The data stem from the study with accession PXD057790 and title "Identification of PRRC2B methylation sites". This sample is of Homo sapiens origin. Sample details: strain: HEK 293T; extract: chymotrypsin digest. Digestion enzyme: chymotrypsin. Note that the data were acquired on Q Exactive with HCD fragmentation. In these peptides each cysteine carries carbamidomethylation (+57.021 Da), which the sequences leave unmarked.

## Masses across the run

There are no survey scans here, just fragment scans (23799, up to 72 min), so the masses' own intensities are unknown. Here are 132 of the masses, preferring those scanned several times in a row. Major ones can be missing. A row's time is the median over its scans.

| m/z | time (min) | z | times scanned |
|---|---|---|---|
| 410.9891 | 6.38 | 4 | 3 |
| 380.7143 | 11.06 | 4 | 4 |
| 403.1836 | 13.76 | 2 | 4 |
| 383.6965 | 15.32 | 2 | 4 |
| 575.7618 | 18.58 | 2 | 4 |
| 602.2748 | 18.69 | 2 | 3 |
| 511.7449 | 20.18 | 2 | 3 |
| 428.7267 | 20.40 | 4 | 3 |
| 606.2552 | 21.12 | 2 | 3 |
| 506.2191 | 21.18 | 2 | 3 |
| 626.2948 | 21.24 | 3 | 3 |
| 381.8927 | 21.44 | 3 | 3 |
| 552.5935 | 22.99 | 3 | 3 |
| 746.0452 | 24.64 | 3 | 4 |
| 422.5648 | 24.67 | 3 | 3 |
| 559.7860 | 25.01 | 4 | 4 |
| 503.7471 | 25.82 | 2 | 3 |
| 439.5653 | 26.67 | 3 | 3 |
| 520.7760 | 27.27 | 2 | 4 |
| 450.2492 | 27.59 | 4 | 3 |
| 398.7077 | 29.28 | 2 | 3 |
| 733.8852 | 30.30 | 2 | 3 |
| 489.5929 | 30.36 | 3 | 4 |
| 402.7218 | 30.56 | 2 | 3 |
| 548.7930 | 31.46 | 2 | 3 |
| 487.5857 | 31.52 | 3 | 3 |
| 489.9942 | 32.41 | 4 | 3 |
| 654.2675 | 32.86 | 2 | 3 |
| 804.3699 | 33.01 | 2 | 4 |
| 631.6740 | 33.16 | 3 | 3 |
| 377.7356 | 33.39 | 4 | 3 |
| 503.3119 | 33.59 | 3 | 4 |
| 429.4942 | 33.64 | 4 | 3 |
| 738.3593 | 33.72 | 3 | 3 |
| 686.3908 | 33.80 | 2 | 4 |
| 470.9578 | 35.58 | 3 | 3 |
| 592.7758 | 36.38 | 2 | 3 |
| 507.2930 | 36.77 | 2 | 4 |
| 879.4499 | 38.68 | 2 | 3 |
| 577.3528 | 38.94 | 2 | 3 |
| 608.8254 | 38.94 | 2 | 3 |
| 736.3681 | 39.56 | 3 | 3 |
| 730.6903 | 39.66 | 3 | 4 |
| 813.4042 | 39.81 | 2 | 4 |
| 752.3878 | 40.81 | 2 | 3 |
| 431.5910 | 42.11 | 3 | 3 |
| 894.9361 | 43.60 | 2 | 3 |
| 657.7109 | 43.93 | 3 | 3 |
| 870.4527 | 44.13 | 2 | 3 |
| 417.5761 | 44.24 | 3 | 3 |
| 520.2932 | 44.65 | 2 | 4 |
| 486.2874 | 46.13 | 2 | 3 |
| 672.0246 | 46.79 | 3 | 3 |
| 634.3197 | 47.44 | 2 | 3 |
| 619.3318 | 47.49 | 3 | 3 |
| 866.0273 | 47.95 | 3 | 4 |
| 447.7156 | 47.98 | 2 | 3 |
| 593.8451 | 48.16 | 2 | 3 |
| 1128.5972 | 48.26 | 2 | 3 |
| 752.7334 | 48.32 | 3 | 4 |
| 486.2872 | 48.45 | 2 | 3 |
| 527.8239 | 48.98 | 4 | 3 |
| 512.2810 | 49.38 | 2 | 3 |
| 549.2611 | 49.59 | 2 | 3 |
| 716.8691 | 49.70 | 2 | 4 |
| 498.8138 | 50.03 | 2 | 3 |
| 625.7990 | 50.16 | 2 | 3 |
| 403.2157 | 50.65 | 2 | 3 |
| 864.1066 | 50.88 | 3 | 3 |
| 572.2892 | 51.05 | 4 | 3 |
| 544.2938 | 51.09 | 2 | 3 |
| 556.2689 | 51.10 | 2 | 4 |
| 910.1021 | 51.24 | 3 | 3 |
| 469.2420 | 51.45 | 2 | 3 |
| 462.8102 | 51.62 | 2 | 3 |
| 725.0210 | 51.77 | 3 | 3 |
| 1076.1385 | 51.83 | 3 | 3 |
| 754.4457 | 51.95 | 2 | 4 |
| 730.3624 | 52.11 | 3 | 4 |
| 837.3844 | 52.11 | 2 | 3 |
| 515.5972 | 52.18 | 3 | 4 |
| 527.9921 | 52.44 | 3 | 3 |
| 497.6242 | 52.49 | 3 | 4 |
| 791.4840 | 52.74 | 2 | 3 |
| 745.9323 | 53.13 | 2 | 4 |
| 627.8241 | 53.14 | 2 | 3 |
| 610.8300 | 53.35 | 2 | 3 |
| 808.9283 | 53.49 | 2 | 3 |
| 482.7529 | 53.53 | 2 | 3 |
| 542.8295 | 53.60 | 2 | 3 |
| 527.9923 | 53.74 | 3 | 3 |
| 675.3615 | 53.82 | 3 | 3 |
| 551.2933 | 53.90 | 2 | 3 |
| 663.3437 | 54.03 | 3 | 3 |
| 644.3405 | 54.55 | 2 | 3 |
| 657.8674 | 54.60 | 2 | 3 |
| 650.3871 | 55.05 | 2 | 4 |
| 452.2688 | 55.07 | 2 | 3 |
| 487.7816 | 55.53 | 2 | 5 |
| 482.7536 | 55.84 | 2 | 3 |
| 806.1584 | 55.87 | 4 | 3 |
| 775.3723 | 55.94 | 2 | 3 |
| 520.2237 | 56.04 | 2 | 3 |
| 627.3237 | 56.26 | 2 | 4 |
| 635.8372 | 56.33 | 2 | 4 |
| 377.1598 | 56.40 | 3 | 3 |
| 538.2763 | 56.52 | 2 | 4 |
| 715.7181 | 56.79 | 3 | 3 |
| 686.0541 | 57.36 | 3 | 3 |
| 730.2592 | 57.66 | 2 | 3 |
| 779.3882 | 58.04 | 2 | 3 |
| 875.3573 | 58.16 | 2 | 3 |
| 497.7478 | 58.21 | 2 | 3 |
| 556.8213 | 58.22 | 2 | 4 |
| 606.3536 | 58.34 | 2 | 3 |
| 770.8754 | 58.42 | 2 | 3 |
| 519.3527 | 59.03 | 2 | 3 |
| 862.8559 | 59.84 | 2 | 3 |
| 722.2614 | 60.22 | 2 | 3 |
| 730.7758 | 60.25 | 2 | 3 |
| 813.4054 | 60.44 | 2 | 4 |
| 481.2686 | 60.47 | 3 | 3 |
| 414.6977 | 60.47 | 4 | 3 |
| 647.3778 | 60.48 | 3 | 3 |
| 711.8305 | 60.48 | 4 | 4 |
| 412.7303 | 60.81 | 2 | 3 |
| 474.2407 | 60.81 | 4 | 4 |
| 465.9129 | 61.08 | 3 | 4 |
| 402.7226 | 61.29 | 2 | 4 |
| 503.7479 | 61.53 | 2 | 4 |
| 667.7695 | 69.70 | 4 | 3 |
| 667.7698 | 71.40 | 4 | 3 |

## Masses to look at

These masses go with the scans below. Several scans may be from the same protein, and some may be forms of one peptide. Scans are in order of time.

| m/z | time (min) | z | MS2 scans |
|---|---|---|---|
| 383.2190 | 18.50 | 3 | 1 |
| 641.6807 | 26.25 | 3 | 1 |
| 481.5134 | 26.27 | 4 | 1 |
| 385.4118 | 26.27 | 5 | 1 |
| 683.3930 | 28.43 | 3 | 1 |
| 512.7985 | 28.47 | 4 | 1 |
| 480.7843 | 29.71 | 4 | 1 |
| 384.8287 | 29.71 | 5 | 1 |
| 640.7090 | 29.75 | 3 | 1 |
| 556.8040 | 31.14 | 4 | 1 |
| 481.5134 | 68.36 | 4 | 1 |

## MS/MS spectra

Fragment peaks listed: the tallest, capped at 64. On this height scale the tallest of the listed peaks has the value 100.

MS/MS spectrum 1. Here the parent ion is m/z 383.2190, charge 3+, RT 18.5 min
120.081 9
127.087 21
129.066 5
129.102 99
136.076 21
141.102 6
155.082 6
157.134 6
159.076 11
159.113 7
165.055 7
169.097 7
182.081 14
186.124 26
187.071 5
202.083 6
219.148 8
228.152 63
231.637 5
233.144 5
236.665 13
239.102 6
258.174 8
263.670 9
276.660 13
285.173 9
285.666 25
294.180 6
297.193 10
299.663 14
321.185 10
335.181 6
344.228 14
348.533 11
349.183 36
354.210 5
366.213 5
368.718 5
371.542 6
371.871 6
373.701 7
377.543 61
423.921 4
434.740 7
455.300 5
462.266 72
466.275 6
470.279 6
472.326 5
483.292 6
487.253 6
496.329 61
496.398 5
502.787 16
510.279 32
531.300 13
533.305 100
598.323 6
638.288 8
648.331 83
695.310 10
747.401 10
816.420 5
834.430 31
Explained peaks: y3+ 349.183, y4+ 462.266, y4++ 231.637, y5+ 533.305, y6+ 648.331, y7+ 747.401, y8+ 834.430, y10++ 510.279, b2+ 186.124, y8-H2O+ 816.420, b2-NH3+ 169.097, b3-NH3+ 297.193, b5-NH3+ 483.292, b6-NH3+ 598.323, b6-NH3++ 299.663, b7-NH3++ 335.181, precursor-NH3+++ 377.543, internal-DA-CO 159.076, internal-DA 187.071
Interpretation: KGKSVDAIRSS
Assignment confidence: very high
Protein: Protein PRRC2B (PRRC2B, Q5JSZ5)

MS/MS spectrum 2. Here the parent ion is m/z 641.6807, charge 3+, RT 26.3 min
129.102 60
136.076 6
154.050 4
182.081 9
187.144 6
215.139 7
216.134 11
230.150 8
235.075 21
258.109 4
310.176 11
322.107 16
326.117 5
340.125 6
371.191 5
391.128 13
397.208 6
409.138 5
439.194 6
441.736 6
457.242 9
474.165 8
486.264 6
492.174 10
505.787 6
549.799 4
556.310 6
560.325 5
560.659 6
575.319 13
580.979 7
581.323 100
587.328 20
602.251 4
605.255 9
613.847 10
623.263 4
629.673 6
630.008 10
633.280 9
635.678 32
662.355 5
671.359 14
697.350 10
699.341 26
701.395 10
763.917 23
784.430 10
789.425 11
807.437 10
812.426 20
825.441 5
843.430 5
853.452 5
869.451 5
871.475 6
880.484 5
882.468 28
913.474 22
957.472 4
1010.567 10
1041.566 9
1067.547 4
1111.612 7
Explained peaks: y1+ 182.081, y2+ 310.176, y3+ 397.208, y6+ 697.350, y7+ 825.441, y8+ 882.468, y8++ 441.736, y9+ 1010.567, y9++ 505.787, y10+ 1111.612, y10++ 556.310, y15+++ 560.325, b6+ 699.341, b7+ 812.426, b8+ 913.474, b8++ 457.242, b9+ 1041.566, b10++ 549.799, b11++ 613.847, b12++ 671.359, b14++ 763.917, b15++ 807.437, b16++ 871.475, b12-H2O++ 662.355, a7+ 784.430, precursor-H2O+++ 635.678, imm Y 136.076, y15+++ iso1 560.659
Interpretation: (ac)-SDRLGQITKGKDGKSKY
Assignment confidence: very high
Protein: Protein PRRC2B (PRRC2B, Q5JSZ5)

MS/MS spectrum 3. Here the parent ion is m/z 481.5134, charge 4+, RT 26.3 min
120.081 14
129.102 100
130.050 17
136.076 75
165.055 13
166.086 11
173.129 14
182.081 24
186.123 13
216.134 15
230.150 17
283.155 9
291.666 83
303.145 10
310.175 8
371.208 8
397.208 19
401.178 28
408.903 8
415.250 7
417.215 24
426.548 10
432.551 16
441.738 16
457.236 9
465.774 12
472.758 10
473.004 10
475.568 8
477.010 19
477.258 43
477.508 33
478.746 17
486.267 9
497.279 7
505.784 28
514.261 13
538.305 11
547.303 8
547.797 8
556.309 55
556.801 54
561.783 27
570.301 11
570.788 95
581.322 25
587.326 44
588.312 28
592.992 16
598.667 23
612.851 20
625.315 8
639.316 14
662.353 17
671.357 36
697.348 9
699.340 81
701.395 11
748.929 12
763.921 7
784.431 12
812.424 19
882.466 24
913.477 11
The same neutral mass as scan 2, at another charge and at about the same time. Shared peaks include scan 2's y1+, y2+, y3+, y6+, y8+, y8++, y9++ and y10++.
Explained peaks: y1+ 182.081, y2+ 310.175, y3+ 397.208, y5++ 291.666, y6+ 697.348, y8+ 882.466, y8++ 441.738, y9++ 505.784, y10++ 556.309, y10+++ 371.208, y11++ 612.851, y11+++ 408.903, y16+++ 598.667, b1+ 130.050, b3+ 401.178, b4+ 514.261, b6+ 699.340, b7+ 812.424, b8+ 913.477, b8++ 457.236, b12++ 671.357, b14++ 763.921, b16+++ 581.322, y5-NH3++ 283.155, y10-H2O++ 547.303, y10-NH3++ 547.797, b12-H2O++ 662.353, a4+ 486.267, a7+ 784.431, precursor-H2O++++ 477.010, precursor-NH3++++ 477.258, internal-KG 186.123, internal-KS 216.134, internal-TK 230.150, imm Y 136.076, precursor-NH3++++ iso1 477.508
Interpretation: (ac)-SDRLGQITKGKDGKSKY
Assignment confidence: very high
Protein: Protein PRRC2B (PRRC2B, Q5JSZ5)

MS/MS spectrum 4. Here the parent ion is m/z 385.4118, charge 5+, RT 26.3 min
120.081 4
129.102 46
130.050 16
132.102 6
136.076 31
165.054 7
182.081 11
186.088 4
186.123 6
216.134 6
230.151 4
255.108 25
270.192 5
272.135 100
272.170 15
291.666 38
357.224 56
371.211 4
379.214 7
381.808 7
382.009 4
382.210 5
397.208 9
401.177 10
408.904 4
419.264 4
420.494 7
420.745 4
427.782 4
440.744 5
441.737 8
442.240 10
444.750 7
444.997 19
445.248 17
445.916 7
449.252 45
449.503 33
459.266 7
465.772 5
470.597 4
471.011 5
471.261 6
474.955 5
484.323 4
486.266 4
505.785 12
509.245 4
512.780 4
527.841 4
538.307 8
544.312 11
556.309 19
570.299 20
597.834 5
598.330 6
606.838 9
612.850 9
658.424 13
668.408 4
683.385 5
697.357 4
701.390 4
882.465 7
The same neutral mass as scan 3, at another charge and at about the same time. The peaks in common include scan 3's y6+, y8+, y8++, y9++, y10++, y10+++, y11++ and y11+++.
Explained peaks: y1+ 182.081, y3+ 397.208, y5++ 291.666, y6+ 697.357, y8+ 882.465, y8++ 441.737, y9++ 505.785, y10++ 556.309, y10+++ 371.211, y11++ 612.850, y11+++ 408.904, y13+++ 470.597, b1+ 130.050, b3+ 401.177, b9-NH3++ 512.780, precursor-H2O^5 381.808, precursor-NH3^5 382.009, internal-DRLG 442.240, imm Y 136.076, precursor-NH3^5 iso1 382.210
Interpretation: (ac)-SDRLGQITKGKDGKSKY
Assignment confidence: very high
Protein: Protein PRRC2B (PRRC2B, Q5JSZ5)

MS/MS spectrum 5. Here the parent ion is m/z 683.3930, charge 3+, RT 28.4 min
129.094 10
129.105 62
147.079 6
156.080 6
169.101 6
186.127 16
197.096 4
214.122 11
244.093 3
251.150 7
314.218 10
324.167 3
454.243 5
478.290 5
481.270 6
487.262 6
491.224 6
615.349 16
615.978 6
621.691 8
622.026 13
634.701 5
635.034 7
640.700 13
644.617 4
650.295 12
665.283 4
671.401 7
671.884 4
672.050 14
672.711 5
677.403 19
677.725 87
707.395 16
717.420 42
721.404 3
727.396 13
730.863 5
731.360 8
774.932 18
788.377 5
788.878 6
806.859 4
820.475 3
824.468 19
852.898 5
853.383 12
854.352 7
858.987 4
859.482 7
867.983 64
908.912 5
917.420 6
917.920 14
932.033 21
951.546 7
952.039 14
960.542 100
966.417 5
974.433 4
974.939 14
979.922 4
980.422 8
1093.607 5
Explained peaks: y4+ 454.243, y6+ 707.395, y7+ 820.475, y10+ 1093.607, y13++ 717.420, y14++ 774.932, y15++ 824.468, y16++ 867.983, y17++ 932.033, y17+++ 621.691, y18++ 960.542, y18+++ 640.700, b2+ 186.127, b3+ 314.218, b6+ 615.349, b9++ 478.290, b13++ 671.401, b18++ 951.546, y16-H2O++ 858.987, y16-NH3++ 859.482, y18-NH3++ 952.039, precursor-H2O+++ 677.403, precursor-NH3+++ 677.725, y17+++ iso1 622.026
Interpretation: KGKSVDAIRSSVIPRHGLQ
Assignment confidence: very high
Protein: Protein PRRC2B (PRRC2B, Q5JSZ5)

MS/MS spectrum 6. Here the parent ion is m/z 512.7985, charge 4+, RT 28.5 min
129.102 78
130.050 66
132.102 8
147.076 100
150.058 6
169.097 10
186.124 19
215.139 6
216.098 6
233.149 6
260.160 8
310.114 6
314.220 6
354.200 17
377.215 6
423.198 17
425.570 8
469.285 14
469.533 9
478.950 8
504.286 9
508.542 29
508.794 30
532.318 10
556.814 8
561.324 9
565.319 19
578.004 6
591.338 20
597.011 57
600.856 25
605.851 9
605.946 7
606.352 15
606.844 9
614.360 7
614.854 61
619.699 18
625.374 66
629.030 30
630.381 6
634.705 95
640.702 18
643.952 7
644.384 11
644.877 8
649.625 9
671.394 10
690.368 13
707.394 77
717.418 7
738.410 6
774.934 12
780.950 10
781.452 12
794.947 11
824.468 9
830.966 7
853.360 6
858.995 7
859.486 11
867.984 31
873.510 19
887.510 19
Same neutral mass as scan 5, at another charge and at about the same time. Shared peaks include scan 5's b3+, b13++, y6+, y13++, y14++, y15++, y16++ and y18+++.
Explained peaks: y1+ 147.076, y2+ 260.160, y6+ 707.394, y6++ 354.200, y13++ 717.418, y14++ 774.934, y15++ 824.468, y16++ 867.984, y18+++ 640.702, b2+ 186.124, b3+ 314.220, b11++ 565.319, b11+++ 377.215, b12++ 614.854, b13++ 671.394, b15+++ 532.318, b16+++ 578.004, b17+++ 597.011, b18+++ 634.705, y1-NH3+ 130.050, y6-NH3+ 690.368, b2-NH3+ 169.097, b8-H2O+ 781.452, b9-H2O++ 469.285, b12-H2O++ 605.851, precursor-NH3++++ 508.542, internal-PRHGL 561.324, precursor-NH3++++ iso1 508.794
Interpretation: KGKSVDAIRSSVIPRHGLQ
Assignment confidence: very high
Protein: Protein PRRC2B (PRRC2B, Q5JSZ5)

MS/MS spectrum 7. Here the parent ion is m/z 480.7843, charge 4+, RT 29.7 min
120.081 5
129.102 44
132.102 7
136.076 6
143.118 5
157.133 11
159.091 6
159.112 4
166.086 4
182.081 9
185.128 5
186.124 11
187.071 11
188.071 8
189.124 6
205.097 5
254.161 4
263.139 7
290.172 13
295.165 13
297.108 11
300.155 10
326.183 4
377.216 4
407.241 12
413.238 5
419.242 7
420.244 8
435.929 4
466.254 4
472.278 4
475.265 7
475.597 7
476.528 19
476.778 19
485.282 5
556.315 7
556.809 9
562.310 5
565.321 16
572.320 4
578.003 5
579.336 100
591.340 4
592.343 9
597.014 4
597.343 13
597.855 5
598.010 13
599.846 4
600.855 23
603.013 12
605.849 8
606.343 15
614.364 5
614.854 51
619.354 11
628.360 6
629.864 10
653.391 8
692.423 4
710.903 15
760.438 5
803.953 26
Relative to scan 5, this peptide measures about 128.05 Da lighter. The peaks in common include that scan's b2+. Moved by the same mass, divided by the ion's charge: scan 5's y6+ to 579.336 (y5+ here), y7+ to 692.423 (y6+ here), y13++ to 653.391 (y12++ here), y14++ to 710.903 (y13++ here), y15++ to 760.438 (y14++ here).
Explained peaks: y1+ 132.102, y2+ 189.124, y3+ 326.183, y5+ 579.336, y5++ 290.172, y6+ 692.423, y12++ 653.391, y12+++ 435.929, y13++ 710.903, y14++ 760.438, y15++ 803.953, y17+++ 598.010, b2+ 186.124, b11++ 565.321, b11+++ 377.216, b12++ 614.854, b16+++ 578.003, b17+++ 597.014, y5-NH3+ 562.310, b11-H2O++ 556.315, b11-NH3++ 556.809, b12-H2O++ 605.849, b12-NH3++ 606.343, precursor-NH3++++ 476.528, internal-AI-CO 157.133, internal-AI 185.128, internal-DA 187.071, internal-PR 254.161, internal-DAI 300.155, precursor-NH3++++ iso1 476.778
Interpretation: KGKSVDAIRSSVIPRHGL
Assignment confidence: very high
Protein: Protein PRRC2B (PRRC2B, Q5JSZ5)

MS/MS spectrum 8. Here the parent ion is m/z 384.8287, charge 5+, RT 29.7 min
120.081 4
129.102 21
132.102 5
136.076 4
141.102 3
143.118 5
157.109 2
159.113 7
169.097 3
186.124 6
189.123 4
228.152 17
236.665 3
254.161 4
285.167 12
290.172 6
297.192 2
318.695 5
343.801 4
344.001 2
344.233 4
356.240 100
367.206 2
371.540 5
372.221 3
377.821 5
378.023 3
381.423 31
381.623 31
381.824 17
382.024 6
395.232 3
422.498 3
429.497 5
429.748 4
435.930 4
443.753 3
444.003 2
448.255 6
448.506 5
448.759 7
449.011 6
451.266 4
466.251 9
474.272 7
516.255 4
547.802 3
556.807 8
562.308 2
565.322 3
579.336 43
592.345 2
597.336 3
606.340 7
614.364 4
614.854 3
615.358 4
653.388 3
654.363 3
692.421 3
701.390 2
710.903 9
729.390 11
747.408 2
Same neutral mass as scan 7, at another charge and at about the same time. The peaks in common include that scan's y1+, y2+, y5+, y5++, y6+, y12++, y12+++ and y13++.
Explained peaks: y1+ 132.102, y2+ 189.123, y5+ 579.336, y5++ 290.172, y6+ 692.421, y12++ 653.388, y12+++ 435.930, y13++ 710.903, y13+++ 474.272, b2+ 186.124, b11++ 565.322, b12++ 614.854, y5-NH3+ 562.308, b2-NH3+ 169.097, b3-NH3+ 297.192, b6-H2O+ 597.336, b11-NH3++ 556.807, b12-NH3++ 606.340, precursor-NH3^5 381.423, internal-GKSV 372.221, precursor-NH3^5 iso1 381.623, precursor-NH3^5 iso2 381.824, precursor-NH3^5 iso3 382.024, b12++ iso1 615.358
Interpretation: KGKSVDAIRSSVIPRHGL
Assignment confidence: high
Protein: Protein PRRC2B (PRRC2B, Q5JSZ5)

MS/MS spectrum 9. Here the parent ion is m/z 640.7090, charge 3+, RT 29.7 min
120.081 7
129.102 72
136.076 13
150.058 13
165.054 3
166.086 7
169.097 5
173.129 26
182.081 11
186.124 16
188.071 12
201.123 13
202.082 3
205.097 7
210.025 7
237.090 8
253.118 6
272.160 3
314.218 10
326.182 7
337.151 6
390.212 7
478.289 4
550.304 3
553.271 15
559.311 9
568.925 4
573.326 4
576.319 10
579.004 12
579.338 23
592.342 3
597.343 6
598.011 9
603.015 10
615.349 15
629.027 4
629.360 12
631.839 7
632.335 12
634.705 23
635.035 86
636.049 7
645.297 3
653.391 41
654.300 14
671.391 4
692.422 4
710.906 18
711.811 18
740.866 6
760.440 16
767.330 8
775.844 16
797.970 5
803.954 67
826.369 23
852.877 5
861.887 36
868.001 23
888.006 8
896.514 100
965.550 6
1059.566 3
Same neutral mass as scan 8, in a different charge state and at about the same time. The peaks in common include scan 8's b2+, y5+, y6+, y12++ and y13++.
Explained peaks: y3+ 326.182, y5+ 579.338, y6+ 692.422, y9+ 965.550, y12++ 653.391, y13++ 710.906, y14++ 760.440, y15++ 803.954, y16++ 868.001, y16+++ 579.004, y17++ 896.514, y17+++ 598.011, b2+ 186.124, b3+ 314.218, b6+ 615.349, b9++ 478.289, b13++ 671.391, b15++ 797.970, y17-NH3++ 888.006, b2-NH3+ 169.097, precursor-H2O+++ 634.705, precursor-NH3+++ 635.035
Interpretation: KGKSVDAIRSSVIPRHGL
Assignment confidence: very high
Protein: Protein PRRC2B (PRRC2B, Q5JSZ5)

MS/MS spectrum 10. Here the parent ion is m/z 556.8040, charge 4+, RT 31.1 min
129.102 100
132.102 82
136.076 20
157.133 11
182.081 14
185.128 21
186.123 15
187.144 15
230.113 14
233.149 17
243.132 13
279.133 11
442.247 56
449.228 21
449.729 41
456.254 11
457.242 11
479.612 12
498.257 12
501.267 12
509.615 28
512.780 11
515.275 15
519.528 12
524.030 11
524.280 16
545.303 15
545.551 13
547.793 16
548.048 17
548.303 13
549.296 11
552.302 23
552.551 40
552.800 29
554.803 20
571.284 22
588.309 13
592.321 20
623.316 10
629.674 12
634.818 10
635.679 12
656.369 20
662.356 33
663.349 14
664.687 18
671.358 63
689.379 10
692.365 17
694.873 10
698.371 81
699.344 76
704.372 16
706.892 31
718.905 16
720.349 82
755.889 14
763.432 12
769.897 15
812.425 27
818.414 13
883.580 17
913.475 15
Against scan 3, the neutral mass is about 301.16 Da heavier. Recurring here: scan 3's b6+, b7+, b8+, b8++ and b12++. Moved by the same mass, divided by the ion's charge: scan 3's y3+ to 698.371 (y6+ here), y5++ to 442.247 (y8++ here), y8++ to 592.321 (y11++ here), y9++ to 656.369 (y12++ here), y10++ to 706.892 (y13++ here).
Explained peaks: y1+ 132.102, y2+ 233.149, y6+ 698.371, y8++ 442.247, y11++ 592.321, y12++ 656.369, y13++ 706.892, y14++ 763.432, b5+ 571.284, b6+ 699.344, b7+ 812.425, b8+ 913.475, b8++ 457.242, b12++ 671.358, b14+++ 509.615, b17+++ 635.679, b18+++ 664.687, y10-H2O++ 554.803, b9-NH3++ 512.780, b12-H2O++ 662.356, precursor-H2O++++ 552.302, precursor-NH3++++ 552.551, internal-KG 186.123, imm Y 136.076, precursor-NH3++++ iso1 552.800
Interpretation: (ac)-SDRLGQITKGKDGKSKYSTL
Assignment confidence: very high
Protein: Protein PRRC2B (PRRC2B, Q5JSZ5)

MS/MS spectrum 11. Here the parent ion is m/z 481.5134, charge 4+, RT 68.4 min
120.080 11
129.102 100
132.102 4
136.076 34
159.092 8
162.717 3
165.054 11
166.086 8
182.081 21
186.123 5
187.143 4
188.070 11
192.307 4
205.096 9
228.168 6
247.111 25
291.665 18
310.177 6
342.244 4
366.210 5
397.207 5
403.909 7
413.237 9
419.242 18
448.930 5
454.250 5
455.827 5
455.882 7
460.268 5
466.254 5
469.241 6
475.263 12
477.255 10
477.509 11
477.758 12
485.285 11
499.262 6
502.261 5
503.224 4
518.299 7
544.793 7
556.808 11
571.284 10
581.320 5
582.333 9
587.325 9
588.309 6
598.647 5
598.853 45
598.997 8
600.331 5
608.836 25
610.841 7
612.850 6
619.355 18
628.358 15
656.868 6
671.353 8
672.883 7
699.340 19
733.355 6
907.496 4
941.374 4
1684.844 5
Same precursor as scan 3, but 42 min later. The peaks in common include scan 3's b6+, b12++, b16+++, y1+, y2+, y3+, y5++ and y11++.
Explained peaks: y1+ 182.081, y2+ 310.177, y3+ 397.207, y5+ 582.333, y5++ 291.665, y11++ 612.850, b5+ 571.284, b6+ 699.340, b12++ 671.353, b16+++ 581.320, precursor-NH3++++ 477.255, imm Y 136.076, precursor-NH3++++ iso1 477.509, precursor-NH3++++ iso2 477.758
Interpretation: (ac)-SDRLGQITKGKDGKSKY
Assignment confidence: high
Protein: Protein PRRC2B (PRRC2B, Q5JSZ5)

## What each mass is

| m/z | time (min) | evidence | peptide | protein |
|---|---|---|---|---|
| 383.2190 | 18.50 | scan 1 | KGKSVDAIRSS | PRRC2B |
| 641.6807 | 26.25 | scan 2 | (ac)-SDRLGQITKGKDGKSKY | PRRC2B |
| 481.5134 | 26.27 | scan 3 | (ac)-SDRLGQITKGKDGKSKY | PRRC2B |
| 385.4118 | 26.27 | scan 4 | (ac)-SDRLGQITKGKDGKSKY | PRRC2B |
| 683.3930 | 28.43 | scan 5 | KGKSVDAIRSSVIPRHGLQ | PRRC2B |
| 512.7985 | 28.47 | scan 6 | KGKSVDAIRSSVIPRHGLQ | PRRC2B |
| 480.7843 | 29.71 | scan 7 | KGKSVDAIRSSVIPRHGL | PRRC2B |
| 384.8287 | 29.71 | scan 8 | KGKSVDAIRSSVIPRHGL | PRRC2B |
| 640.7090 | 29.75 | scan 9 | KGKSVDAIRSSVIPRHGL | PRRC2B |
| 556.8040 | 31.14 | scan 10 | (ac)-SDRLGQITKGKDGKSKYSTL | PRRC2B |
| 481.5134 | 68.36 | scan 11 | (ac)-SDRLGQITKGKDGKSKY | PRRC2B |

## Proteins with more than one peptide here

- Scans 1, 2, 3, 4, 5, 6, 7, 8, 9, 10 and 11: 5 peptides of Protein PRRC2B (PRRC2B, Q5JSZ5). These scans cover residues 2-21 and 28-46 of its 2229 residues.